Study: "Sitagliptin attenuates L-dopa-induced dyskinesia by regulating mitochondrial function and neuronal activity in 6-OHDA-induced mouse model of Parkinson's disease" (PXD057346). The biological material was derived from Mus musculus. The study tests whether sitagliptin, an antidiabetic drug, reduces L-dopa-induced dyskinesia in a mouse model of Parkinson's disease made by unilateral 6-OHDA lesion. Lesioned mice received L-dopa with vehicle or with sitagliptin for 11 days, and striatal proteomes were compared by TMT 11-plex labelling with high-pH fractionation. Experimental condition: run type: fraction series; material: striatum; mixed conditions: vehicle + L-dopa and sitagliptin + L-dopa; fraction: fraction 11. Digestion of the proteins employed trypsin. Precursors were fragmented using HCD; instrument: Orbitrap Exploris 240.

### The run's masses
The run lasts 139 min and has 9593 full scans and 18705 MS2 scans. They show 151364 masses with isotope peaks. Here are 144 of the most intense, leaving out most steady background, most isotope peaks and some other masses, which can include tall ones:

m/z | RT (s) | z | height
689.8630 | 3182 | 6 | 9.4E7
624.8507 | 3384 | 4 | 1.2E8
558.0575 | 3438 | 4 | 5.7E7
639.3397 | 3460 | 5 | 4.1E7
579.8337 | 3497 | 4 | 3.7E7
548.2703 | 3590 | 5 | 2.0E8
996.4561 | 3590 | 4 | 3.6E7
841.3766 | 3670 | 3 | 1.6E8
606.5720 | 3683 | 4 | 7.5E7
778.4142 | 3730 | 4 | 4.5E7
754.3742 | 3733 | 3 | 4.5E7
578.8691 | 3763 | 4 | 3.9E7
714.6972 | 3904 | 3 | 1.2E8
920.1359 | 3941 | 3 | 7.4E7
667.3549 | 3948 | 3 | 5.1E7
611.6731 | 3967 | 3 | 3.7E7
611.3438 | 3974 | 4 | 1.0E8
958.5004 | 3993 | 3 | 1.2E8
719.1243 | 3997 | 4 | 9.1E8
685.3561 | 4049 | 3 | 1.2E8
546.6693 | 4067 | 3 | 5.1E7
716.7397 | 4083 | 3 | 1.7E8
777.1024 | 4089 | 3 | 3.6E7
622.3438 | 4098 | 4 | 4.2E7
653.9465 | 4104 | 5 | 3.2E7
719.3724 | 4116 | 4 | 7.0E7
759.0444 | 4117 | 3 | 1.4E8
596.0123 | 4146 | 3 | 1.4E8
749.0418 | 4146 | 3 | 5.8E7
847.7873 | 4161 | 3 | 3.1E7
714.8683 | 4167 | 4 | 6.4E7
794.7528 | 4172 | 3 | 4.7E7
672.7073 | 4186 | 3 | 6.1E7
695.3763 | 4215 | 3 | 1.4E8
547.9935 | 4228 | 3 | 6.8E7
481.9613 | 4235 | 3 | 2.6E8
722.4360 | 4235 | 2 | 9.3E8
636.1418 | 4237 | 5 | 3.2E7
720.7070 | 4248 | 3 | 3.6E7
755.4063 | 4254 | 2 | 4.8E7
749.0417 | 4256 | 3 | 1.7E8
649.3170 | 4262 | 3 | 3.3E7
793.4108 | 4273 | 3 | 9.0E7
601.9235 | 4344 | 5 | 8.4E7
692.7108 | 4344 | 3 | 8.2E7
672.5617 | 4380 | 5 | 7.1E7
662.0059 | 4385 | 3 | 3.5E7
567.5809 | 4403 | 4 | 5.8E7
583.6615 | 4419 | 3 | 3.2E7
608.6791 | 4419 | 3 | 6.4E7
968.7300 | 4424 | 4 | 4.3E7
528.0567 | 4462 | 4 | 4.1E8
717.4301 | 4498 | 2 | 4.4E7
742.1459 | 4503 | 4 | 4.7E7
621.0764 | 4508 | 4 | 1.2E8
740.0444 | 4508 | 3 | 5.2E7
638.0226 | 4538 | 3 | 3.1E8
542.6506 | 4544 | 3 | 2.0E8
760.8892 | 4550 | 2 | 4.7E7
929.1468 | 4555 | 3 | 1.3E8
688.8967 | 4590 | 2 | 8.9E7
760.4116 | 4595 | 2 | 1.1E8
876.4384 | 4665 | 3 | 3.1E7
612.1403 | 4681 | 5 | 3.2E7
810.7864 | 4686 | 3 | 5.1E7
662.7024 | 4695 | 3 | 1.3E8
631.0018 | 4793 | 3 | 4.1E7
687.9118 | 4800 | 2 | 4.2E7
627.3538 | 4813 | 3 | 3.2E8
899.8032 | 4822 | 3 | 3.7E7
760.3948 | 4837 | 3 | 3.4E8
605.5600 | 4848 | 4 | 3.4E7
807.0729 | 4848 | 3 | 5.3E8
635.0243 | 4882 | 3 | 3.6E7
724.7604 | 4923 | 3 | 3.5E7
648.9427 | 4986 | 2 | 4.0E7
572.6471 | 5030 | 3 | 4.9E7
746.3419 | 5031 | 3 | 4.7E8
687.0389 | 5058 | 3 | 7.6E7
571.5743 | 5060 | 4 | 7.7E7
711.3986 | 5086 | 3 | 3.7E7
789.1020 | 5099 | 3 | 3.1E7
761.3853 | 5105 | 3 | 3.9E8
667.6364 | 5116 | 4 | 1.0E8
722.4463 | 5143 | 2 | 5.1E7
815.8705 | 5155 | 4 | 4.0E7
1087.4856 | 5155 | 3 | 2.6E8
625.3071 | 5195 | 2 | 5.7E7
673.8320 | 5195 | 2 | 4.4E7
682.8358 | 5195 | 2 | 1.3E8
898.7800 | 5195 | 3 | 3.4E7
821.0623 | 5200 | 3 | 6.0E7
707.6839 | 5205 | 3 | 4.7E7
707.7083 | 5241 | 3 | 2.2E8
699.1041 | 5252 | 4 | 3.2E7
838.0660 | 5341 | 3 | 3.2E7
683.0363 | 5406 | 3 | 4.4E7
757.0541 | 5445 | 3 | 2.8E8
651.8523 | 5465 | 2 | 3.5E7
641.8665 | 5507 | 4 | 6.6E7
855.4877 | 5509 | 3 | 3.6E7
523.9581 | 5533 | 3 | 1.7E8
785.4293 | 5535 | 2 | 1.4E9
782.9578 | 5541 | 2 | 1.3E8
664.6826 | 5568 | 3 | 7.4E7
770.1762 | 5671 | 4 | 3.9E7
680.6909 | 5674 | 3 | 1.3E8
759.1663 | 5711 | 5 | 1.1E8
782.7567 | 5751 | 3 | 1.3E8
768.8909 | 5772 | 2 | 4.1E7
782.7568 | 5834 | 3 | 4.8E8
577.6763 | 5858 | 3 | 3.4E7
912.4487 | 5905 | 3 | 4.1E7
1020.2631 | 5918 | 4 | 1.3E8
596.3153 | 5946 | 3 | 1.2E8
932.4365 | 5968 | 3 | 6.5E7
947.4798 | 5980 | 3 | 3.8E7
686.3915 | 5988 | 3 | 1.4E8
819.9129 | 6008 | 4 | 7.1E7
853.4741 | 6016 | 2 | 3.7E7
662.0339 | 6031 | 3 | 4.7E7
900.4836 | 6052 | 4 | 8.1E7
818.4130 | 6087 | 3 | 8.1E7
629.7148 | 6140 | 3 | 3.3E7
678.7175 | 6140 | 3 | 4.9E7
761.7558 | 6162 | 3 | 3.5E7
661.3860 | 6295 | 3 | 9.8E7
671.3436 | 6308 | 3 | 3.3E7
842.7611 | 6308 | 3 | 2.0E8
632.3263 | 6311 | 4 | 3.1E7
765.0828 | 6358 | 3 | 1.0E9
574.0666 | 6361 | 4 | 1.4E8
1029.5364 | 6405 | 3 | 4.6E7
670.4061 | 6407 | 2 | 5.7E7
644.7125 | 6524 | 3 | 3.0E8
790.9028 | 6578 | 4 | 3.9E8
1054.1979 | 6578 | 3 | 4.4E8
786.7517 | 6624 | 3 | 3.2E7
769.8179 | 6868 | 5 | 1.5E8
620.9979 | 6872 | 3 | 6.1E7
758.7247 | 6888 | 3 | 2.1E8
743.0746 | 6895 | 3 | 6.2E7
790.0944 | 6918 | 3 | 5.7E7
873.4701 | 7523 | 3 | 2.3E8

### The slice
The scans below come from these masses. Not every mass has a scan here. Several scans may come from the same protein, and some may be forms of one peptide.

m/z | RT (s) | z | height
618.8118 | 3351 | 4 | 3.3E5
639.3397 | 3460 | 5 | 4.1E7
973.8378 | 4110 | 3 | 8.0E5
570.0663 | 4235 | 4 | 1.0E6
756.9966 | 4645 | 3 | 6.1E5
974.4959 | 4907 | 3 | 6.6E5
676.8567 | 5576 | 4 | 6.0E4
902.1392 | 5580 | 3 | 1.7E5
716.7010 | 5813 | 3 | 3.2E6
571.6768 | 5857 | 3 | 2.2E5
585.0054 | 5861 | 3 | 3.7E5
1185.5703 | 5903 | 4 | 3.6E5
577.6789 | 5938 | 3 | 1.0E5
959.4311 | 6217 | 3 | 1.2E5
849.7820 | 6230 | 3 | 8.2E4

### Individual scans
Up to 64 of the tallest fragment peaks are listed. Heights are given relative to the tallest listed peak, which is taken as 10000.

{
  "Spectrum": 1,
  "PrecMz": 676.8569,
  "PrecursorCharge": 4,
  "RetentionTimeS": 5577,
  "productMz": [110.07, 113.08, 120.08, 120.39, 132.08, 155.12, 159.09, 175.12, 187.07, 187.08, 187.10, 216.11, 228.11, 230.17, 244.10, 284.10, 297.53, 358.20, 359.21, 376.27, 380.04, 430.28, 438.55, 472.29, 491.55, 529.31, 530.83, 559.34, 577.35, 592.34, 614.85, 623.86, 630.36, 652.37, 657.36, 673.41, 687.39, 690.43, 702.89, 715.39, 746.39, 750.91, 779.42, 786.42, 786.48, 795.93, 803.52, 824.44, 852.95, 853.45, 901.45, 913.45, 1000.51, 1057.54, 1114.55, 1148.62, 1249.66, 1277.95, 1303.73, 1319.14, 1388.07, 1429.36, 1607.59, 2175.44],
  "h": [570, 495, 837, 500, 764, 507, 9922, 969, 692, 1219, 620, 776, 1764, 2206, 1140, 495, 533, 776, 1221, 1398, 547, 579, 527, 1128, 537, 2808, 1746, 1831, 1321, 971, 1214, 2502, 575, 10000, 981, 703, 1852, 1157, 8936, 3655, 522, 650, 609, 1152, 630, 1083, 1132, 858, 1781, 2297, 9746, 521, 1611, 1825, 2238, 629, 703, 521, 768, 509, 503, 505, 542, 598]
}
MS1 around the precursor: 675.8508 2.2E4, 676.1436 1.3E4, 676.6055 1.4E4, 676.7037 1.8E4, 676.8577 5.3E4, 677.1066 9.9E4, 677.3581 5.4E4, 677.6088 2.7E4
Peaks accounted for: 175.12 y1 | 690.43 y4 | 803.52 y5 | 530.83 y8++ | 559.34 y9++ | 623.86 y10++ | 1303.73 y11 | 652.37 y11++ | 702.89 y12++ | 795.93 y13++ | 824.44 y14++ | 852.95 y15++ | 359.21 b1 | 472.29 b2 | 529.31 b3 | 715.39 b4 | 786.42 b5 | 901.45 b6 | 1000.51 b7 | 1057.54 b8 | 1114.55 b9 | 673.41 y4-NH3 | 786.48 y5-NH3 | 614.85 y10-H2O++ | 687.39 a4 | 187.07 internal-AD | 216.11 internal-GW-CO | 244.10 internal-GW | 159.09 W immonium | 230.17 intact tag | 853.45 y15++ M+1
ID: [+229.1629]-EIGWADVGGWTGQ[+0.9840]GGSILGTK[+229.1629]R (prob. 0.99)
Source protein: ATP-dependent 6-phosphofructokinase, platelet type (Pfkp, Q9WUA3)

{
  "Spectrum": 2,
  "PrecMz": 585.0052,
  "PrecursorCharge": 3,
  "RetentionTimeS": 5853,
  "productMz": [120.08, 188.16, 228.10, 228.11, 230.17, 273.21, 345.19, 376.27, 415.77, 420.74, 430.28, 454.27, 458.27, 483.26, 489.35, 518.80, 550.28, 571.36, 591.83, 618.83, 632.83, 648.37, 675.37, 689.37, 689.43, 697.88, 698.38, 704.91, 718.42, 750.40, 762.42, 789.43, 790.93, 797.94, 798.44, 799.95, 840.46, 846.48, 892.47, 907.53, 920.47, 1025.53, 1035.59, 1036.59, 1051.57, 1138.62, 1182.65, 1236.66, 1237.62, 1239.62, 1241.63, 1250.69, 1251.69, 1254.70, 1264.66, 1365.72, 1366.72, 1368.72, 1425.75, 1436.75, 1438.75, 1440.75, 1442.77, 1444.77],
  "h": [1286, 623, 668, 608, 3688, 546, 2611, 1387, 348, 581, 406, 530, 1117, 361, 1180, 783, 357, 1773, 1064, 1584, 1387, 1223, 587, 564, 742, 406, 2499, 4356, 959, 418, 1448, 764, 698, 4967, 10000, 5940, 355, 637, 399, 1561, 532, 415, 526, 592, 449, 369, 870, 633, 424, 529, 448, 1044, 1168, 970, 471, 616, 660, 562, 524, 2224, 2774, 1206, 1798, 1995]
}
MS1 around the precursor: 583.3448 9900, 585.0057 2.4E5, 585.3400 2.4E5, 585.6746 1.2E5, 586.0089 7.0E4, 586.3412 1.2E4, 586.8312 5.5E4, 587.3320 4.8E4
Peaks accounted for: 376.27 y1 | 489.35 y2 | 907.53 y6 | 454.27 y6++ | 1035.59 y7 | 1182.65 y8 | 591.83 y8++ | 648.37 y9++ | 704.91 y10++ | 345.19 b1 | 458.27 b2 | 571.36 b3 | 718.42 b4 | 846.48 b5 | 1264.66 b9 | 430.28 a2 | 1236.66 a9 | 120.08 F immonium | 230.17 intact tag | 1036.59 y7 M+1
ID: [+229.1629]-DLLFQPVAELK[+229.1629] + a sodium ion in place of a proton (+21.982 Da) (site open) (prob. 0.90)
Source protein: ATP-dependent 6-phosphofructokinase, platelet type (Pfkp, Q9WUA3)

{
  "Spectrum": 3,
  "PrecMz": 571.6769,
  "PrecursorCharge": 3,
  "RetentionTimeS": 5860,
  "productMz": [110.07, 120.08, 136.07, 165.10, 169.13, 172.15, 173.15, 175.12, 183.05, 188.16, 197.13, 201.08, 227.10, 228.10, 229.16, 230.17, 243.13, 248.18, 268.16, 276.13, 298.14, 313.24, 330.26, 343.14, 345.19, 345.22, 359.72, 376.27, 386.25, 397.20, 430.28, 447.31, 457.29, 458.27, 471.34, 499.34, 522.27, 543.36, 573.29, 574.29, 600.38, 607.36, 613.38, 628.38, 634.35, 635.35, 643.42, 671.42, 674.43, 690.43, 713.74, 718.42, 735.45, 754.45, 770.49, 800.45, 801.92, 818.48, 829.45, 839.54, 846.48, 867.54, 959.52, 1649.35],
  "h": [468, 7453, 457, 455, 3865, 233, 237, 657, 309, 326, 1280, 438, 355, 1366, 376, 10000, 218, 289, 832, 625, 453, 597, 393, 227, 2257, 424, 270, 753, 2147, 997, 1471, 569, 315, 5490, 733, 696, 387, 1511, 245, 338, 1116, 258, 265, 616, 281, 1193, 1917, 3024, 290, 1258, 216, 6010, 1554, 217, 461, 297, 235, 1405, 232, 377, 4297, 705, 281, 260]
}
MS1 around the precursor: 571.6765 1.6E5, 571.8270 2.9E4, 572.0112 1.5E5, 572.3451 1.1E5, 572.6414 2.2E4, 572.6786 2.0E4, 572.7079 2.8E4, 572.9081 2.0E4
Against scan 2, this peptide measures about 39.98 Da lighter. The peaks in common include scan 2's b1, b2, b4, b5 and y1. Moved by the same mass, divided by the ion's charge: scan 2's y6 to 867.54, y9++ to 628.38.
Peaks accounted for: 376.27 y1 | 600.38 y3 | 671.42 y4 | 770.49 y5 | 867.54 y6 | 628.38 y9++ | 345.19 b1 | 458.27 b2 | 718.42 b4 | 846.48 b5 | 471.34 y2-H2O | 829.45 b5-NH3 | 430.28 a2 | 543.36 a3 | 690.43 a4 | 818.48 a5 | 169.13 internal-PV-CO | 197.13 internal-PV | 268.16 internal-PVA | 276.13 internal-FQ | 120.08 F immonium | 230.17 intact tag
ID: [+229.1629]-DLLFQPVAE[-18.0106]LK[+229.1629] (prob. 0.70)
Source protein: ATP-dependent 6-phosphofructokinase, platelet type (Pfkp, Q9WUA3), if the peptide is right

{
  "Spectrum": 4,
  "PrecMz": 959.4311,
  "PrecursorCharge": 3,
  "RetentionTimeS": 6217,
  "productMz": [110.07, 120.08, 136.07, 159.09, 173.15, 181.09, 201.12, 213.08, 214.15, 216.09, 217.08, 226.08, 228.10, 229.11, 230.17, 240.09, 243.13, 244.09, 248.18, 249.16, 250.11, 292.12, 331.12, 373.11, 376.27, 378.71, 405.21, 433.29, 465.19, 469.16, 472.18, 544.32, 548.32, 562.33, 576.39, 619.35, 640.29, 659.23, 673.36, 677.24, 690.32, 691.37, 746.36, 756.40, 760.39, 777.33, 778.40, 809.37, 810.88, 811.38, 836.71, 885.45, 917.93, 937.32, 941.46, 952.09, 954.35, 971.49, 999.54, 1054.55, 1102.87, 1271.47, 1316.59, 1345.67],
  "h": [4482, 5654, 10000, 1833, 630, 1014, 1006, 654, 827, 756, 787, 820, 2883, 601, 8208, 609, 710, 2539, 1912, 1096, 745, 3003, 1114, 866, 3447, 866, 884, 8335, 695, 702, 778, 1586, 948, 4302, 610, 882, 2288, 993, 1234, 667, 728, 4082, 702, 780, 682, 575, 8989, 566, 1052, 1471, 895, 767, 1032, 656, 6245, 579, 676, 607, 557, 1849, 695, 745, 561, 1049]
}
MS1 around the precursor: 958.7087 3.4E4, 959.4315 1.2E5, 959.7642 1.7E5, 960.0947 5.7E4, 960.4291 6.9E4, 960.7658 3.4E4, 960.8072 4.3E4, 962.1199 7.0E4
Peaks accounted for: 376.27 y1 | 433.29 y2 | 562.33 y3 | 691.37 y4 | 778.40 y5 | 941.46 y6 | 1054.55 y7 | 1345.67 y9 | 244.09 b2 | 331.12 b3 | 677.24 b6 | 954.35 b8 | 1271.47 b11 | 544.32 y3-H2O | 673.36 y4-H2O | 760.39 y5-H2O | 226.08 b2-H2O | 659.23 b6-H2O | 937.32 b8-NH3 | 216.09 a2 | 217.08 internal-ES | 292.12 internal-YQ | 405.21 internal-IYQ | 465.19 internal-TTDF | 120.08 F immonium | 136.07 Y immonium | 230.17 intact tag
ID: NESC[+57.0215]SVNYTTDFIYQLYSEEGK[+229.1629] (prob. 0.99)
Source protein: ATP-dependent 6-phosphofructokinase, platelet type (Pfkp, Q9WUA3)

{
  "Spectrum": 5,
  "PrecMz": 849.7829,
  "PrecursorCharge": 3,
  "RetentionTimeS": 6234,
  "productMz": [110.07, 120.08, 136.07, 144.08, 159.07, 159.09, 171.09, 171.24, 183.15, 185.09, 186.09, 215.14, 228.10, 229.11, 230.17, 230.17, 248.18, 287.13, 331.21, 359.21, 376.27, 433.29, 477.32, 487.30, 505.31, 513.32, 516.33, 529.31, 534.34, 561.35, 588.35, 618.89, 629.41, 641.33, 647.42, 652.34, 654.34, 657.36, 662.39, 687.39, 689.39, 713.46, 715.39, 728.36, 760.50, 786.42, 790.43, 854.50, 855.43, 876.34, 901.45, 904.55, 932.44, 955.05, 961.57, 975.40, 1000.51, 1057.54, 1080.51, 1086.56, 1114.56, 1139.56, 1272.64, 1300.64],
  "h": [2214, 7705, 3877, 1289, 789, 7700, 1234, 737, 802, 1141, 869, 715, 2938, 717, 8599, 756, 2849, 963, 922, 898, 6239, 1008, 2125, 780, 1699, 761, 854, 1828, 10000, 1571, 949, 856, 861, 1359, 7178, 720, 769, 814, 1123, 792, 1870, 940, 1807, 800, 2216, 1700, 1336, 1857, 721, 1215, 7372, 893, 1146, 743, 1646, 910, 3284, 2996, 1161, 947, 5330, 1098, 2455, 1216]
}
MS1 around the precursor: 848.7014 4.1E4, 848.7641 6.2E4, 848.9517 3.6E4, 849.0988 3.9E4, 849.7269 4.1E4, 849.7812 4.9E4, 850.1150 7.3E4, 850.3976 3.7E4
Against scan 1, this peptide measures about 157.07 Da lighter. Shared peaks include that scan's b1, b3, b4, b5, b6, b7, b8 and b9.
Peaks accounted for: 376.27 y1 | 477.32 y2 | 534.34 y3 | 647.42 y4 | 760.50 y5 | 904.55 y7 | 961.57 y8 | 359.21 b1 | 529.31 b3 | 715.39 b4 | 786.42 b5 | 901.45 b6 | 1000.51 b7 | 1057.54 b8 | 1114.56 b9 | 1300.64 b10 | 516.33 y3-H2O | 629.41 y4-H2O | 1086.56 y20-NH3++ | 331.21 a1 | 687.39 a4 | 1272.64 a10 | 159.07 internal-TG | 186.09 internal-GQ | 287.13 internal-TGQ | 159.09 W immonium | 230.17 intact tag
ID: [+229.1629]-EIGWADVGGWTGQGGSILGTK[+229.1629] (prob. 0.99)
Source protein: ATP-dependent 6-phosphofructokinase, platelet type (Pfkp, Q9WUA3)

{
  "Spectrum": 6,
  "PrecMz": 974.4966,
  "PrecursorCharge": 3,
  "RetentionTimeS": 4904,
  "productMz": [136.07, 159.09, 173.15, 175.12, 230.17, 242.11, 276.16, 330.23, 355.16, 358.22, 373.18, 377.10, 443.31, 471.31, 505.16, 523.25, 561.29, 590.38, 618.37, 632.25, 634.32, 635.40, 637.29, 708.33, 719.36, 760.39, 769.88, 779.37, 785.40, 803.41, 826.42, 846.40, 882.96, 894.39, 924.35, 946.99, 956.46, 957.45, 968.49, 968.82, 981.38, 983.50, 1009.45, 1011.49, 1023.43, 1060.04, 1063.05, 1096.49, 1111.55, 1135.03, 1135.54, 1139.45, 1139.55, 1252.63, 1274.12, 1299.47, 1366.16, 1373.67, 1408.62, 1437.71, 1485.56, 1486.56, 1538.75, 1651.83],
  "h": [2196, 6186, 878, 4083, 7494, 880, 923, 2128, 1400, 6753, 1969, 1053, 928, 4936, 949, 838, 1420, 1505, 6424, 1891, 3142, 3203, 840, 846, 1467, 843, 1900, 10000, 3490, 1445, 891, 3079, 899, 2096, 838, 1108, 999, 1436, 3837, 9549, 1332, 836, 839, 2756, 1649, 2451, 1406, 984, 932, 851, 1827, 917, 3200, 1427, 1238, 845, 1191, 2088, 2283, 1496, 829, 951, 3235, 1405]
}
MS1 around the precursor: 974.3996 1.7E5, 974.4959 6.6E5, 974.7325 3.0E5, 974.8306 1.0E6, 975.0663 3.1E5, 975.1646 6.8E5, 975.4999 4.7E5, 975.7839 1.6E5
Peaks accounted for: nothing assigned
ID: unassigned

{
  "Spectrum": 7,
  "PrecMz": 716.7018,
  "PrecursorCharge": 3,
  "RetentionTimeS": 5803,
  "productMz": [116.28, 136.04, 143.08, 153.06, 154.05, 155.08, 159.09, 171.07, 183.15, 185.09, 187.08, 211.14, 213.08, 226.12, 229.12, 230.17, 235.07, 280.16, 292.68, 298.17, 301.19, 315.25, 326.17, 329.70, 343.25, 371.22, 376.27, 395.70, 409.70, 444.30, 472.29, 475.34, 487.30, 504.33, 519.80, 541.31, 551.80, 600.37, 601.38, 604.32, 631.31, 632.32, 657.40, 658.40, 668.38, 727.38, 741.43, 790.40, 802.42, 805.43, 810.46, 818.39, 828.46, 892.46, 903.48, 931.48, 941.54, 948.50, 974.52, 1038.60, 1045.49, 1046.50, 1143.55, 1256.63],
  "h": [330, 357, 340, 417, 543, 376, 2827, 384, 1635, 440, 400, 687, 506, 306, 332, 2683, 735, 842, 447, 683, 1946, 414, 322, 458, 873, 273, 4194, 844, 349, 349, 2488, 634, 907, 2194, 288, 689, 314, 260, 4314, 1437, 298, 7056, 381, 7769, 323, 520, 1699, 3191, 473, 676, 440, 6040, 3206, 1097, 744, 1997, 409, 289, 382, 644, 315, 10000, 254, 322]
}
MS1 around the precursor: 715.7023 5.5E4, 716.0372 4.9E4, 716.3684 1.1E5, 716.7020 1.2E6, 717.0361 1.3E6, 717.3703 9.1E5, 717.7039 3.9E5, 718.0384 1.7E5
Peaks accounted for: 376.27 y1 | 504.33 y2 | 601.38 y3 | 301.19 y3++ | 658.40 y4 | 329.70 y4++ | 805.43 y5 | 892.46 y6 | 551.80 y8++ | 343.25 b1 | 472.29 b2 | 632.32 b3 | 818.39 b4 | 931.48 b5 | 1046.50 b6 | 1143.55 b7 | 1256.63 b8 | 487.30 y2-NH3 | 292.68 y3-NH3++ | 741.43 y5-CH4SO | 828.46 y6-CH4SO | 941.54 y7-CH4SO | 1038.60 y8-CH4SO | 519.80 y8-CH4SO++ | 315.25 a1 | 444.30 a2 | 604.32 a3 | 790.40 a4 | 903.48 a5 | 155.08 internal-GP | 183.15 internal-PL-CO | 185.09 internal-DP-CO | 211.14 internal-PL | 213.08 internal-DP | 226.12 internal-PQ | 229.12 internal-ID | 235.07 internal-SM[+15.9949] | 280.16 internal-PLS-H2O | 298.17 internal-PLS | 326.17 internal-IDP | 159.09 W immonium | 230.17 intact tag
ID: [+229.1629]-LEC[+57.0215]WIDPLSM[+15.9949]GPQK[+229.1629] (prob. 0.99)
Source protein: Regulatory-associated protein of mTOR (Rptor, Q8K4Q0)

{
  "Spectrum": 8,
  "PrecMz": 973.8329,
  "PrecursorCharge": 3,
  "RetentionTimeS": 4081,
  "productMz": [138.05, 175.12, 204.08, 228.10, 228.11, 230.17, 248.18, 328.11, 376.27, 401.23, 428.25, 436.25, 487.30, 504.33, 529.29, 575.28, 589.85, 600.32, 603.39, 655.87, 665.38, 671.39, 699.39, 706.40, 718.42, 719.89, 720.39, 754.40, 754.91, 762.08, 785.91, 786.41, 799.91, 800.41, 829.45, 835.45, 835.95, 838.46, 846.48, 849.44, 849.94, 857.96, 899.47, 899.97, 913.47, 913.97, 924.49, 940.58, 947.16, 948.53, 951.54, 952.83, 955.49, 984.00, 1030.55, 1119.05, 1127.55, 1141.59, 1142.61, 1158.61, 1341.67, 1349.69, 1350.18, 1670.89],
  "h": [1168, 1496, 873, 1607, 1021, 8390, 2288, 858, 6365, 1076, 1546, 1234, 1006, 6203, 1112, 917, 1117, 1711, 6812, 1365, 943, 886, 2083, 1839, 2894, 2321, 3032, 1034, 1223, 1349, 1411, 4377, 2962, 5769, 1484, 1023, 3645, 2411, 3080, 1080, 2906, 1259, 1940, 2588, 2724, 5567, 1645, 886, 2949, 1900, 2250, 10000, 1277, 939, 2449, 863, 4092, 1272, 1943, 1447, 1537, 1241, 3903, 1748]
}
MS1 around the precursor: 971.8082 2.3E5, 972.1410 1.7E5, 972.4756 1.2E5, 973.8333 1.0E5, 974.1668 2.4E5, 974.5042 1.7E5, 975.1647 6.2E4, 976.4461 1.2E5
Peaks accounted for: 376.27 y1 | 504.33 y2 | 603.39 y3 | 718.42 y4 | 846.48 y5 | 401.23 b2 | 529.29 b3 | 600.32 b4 | 699.39 b5 | 428.25 b6++ | 589.85 b9++ | 719.89 b11++ | 799.91 b12++ | 849.44 b13++ | 913.47 b14++ | 487.30 y2-NH3 | 829.45 y5-NH3 | 1030.55 y7-CH4SO | 1158.61 y8-CH4SO | 838.46 b6-NH3 | 951.54 b7-NH3 | 671.39 a5 | 230.17 intact tag | 720.39 b11++ M+1 | 913.97 b14++ M+1
ID: [+229.1629]-GNQAVRLPLMEC[+57.0215]VQM[+15.9949]TQDVQK[+229.1629] (prob. 0.99)
Source protein: ATP-dependent 6-phosphofructokinase, platelet type (Pfkp, Q9WUA3)

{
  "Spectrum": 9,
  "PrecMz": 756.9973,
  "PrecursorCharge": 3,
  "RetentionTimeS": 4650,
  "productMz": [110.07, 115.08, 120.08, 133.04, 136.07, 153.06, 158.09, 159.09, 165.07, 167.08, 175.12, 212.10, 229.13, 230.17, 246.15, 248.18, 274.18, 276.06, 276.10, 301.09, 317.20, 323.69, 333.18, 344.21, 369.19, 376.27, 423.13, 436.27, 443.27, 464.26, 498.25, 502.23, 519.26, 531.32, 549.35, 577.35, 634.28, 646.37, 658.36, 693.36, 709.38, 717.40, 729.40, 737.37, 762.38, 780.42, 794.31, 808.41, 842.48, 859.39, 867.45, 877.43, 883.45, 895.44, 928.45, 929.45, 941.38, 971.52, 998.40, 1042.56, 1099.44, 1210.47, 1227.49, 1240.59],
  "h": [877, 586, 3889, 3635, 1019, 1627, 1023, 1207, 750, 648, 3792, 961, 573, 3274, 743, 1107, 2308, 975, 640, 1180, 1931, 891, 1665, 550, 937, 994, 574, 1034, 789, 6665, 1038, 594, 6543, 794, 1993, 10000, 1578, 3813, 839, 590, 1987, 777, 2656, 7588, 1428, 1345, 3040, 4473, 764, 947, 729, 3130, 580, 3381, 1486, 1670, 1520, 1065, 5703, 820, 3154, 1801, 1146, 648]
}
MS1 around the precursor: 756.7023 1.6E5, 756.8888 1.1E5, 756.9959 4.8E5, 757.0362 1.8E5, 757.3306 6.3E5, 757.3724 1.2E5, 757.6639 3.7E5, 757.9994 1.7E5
Peaks accounted for: 175.12 y1 | 246.15 y2 | 333.18 y3 | 519.26 y4 | 634.28 y5 | 794.31 y6 | 941.38 y7 | 998.40 y8 | 1099.44 y9 | 1227.49 y10 | 317.20 b1 | 464.26 b2 | 577.35 b3 | 737.37 b4 | 808.41 b5 | 895.44 b6 | 158.09 y1-NH3 | 229.13 y2-NH3 | 502.23 y4-NH3 | 1210.47 y10-NH3 | 877.43 b6-H2O | 436.27 a2 | 549.35 a3 | 709.38 a4 | 780.42 a5 | 867.45 a6 | 276.06 internal-C[+57.0215]D | 276.10 internal-M[+15.9949]Q | 423.13 internal-FC[+57.0215]D | 120.08 F immonium | 133.04 C(cam) immonium | 159.09 W immonium | 230.17 intact tag
ID: [+229.1629]-SFIC[+57.0215]ASM[+15.9949]QTGFC[+57.0215]DWSAR (prob. 0.99)
Source protein: Regulatory-associated protein of mTOR (Rptor, Q8K4Q0)

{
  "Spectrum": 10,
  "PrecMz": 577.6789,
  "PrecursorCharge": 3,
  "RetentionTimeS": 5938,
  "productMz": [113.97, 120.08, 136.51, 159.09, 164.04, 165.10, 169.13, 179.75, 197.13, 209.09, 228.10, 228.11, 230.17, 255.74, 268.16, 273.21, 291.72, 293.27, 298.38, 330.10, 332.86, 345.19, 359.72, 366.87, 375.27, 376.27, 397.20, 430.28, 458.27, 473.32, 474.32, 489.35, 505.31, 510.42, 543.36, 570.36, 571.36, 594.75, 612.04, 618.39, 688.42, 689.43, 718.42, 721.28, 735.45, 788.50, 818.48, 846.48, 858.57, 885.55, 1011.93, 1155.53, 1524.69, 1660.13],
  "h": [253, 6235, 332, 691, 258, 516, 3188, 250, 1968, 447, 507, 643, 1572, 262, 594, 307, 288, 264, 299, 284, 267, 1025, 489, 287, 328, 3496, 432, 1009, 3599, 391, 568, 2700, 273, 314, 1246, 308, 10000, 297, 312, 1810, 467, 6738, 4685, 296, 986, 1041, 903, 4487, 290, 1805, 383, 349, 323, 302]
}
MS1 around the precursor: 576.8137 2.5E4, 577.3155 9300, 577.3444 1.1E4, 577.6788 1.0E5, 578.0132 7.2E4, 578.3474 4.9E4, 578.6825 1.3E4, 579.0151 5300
Against scan 2, the neutral mass is about 21.98 Da lighter. Shared peaks include scan 2's b1, b2, b3, b4, b5, y1 and y2. Moved by the same mass: scan 2's y6 to 885.55.
Peaks accounted for: 376.27 y1 | 489.35 y2 | 618.39 y3 | 689.43 y4 | 788.50 y5 | 885.55 y6 | 345.19 b1 | 458.27 b2 | 571.36 b3 | 718.42 b4 | 846.48 b5 | 430.28 a2 | 543.36 a3 | 818.48 a5 | 169.13 internal-PV-CO | 197.13 internal-PV | 268.16 internal-PVA | 397.20 internal-PVAE | 120.08 F immonium | 230.17 intact tag
ID: [+229.1629]-DLLFQPVAELK[+229.1629] (prob. 0.99)
Source protein: ATP-dependent 6-phosphofructokinase, platelet type (Pfkp, Q9WUA3)

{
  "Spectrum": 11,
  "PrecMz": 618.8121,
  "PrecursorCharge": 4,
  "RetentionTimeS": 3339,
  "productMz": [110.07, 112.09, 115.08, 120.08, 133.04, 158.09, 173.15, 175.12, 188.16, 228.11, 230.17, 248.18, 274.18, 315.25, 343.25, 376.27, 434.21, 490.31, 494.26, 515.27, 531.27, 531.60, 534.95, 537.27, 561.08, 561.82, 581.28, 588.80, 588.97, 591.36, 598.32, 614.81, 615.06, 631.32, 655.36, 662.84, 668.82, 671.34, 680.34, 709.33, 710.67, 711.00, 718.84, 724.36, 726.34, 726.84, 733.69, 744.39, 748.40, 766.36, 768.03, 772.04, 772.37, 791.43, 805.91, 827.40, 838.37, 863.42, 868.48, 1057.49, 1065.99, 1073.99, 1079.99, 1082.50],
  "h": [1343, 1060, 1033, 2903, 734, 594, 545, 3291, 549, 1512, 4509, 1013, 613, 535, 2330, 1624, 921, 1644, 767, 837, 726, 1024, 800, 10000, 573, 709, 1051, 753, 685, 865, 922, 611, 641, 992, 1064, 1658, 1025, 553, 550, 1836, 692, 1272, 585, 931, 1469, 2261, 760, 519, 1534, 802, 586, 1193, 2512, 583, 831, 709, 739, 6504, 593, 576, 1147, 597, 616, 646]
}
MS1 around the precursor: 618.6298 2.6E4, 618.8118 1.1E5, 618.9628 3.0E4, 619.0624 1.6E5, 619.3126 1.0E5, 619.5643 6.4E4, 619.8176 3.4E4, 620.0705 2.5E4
Peaks accounted for: 175.12 y1 | 274.18 y2 | 434.21 y3 | 581.28 y4 | 709.33 y5 | 838.37 y6 | 598.32 y7++ | 662.84 y8++ | 494.26 y9+++ | 537.27 y10+++ | 710.67 y14+++ | 343.25 b1 | 490.31 b2 | 748.40 b4 | 863.42 b5 | 631.32 b11+++ | 680.34 b12+++ | 733.69 b13+++ | 158.09 y1-NH3 | 315.25 a1 | 591.36 a3 | 744.39 internal-EK[+229.1629]EQ | 112.09 R-NH3 immonium | 120.08 F immonium | 133.04 C(cam) immonium | 230.17 intact tag | 711.00 y14+++ M+1
ID: [+229.1629]-LFEEDEREK[+229.1629]EQFC[+57.0215]VR (prob. 0.99)
Source protein: PALM2-AKAP2 fusion protein (Pakap, O54931)

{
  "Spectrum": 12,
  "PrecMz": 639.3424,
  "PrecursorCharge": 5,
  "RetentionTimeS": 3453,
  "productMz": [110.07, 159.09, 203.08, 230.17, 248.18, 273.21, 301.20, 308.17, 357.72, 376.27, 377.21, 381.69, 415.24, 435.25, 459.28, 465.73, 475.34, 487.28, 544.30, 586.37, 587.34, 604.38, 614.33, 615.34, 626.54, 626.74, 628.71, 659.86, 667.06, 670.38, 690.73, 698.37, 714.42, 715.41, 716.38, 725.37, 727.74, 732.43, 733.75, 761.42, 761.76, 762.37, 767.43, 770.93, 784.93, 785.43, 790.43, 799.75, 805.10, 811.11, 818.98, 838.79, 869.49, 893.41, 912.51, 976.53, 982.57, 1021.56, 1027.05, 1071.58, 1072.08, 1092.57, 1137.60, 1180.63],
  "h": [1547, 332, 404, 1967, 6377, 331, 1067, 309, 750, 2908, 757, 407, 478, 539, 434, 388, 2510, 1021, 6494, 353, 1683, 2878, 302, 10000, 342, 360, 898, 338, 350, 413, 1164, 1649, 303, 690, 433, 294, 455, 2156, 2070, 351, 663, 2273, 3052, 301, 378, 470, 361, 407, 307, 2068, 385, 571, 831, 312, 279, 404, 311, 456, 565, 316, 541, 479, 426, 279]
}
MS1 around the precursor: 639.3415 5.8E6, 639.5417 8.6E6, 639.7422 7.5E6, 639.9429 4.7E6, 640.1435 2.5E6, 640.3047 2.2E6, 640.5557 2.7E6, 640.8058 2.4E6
Peaks accounted for: nothing assigned
ID: unidentified

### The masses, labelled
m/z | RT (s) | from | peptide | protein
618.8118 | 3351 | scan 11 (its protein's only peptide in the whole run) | [+229.1629]-LFEEDEREK[+229.1629]EQFC[+57.0215]VR | Pakap (rests on one peptide)
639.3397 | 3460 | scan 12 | unknown | -
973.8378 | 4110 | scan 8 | [+229.1629]-GNQAVRLPLMEC[+57.0215]VQM[+15.9949]TQDVQK[+229.1629] | Pfkp
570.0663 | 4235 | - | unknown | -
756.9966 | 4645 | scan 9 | [+229.1629]-SFIC[+57.0215]ASM[+15.9949]QTGFC[+57.0215]DWSAR | Rptor
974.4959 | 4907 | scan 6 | unknown | -
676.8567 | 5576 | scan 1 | [+229.1629]-EIGWADVGGWTGQ[+0.9840]GGSILGTK[+229.1629]R | Pfkp
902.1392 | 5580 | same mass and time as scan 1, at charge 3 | [+229.1629]-EIGWADVGGWTGQ[+0.9840]GGSILGTK[+229.1629]R | Pfkp
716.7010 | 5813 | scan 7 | [+229.1629]-LEC[+57.0215]WIDPLSM[+15.9949]GPQK[+229.1629] | Rptor
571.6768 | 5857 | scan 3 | [+229.1629]-DLLFQPVAE[-18.0106]LK[+229.1629] (uncertain) | Pfkp, if the peptide is right
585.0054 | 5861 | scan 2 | [+229.1629]-DLLFQPVAELK[+229.1629] plus a sodium ion in place of a proton (+21.982 Da), site not determined | Pfkp
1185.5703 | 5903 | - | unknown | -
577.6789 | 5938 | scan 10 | [+229.1629]-DLLFQPVAELK[+229.1629] | Pfkp
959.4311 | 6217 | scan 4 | NESC[+57.0215]SVNYTTDFIYQLYSEEGK[+229.1629] | Pfkp
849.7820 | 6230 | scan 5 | [+229.1629]-EIGWADVGGWTGQGGSILGTK[+229.1629] | Pfkp

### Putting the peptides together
- Scans 1, 2, 4, 5, 8 and 10: 5 peptides of ATP-dependent 6-phosphofructokinase, platelet type (Pfkp, Q9WUA3). These scans cover residues 348-368, 459-480, 637-658 and 725-735 of its 784 residues. Scan 3 may belong here too.
- Scans 7 and 9: 2 peptides of Regulatory-associated protein of mTOR (Rptor, Q8K4Q0). These scans cover residues 84-97 and 949-965 of its 1335 residues.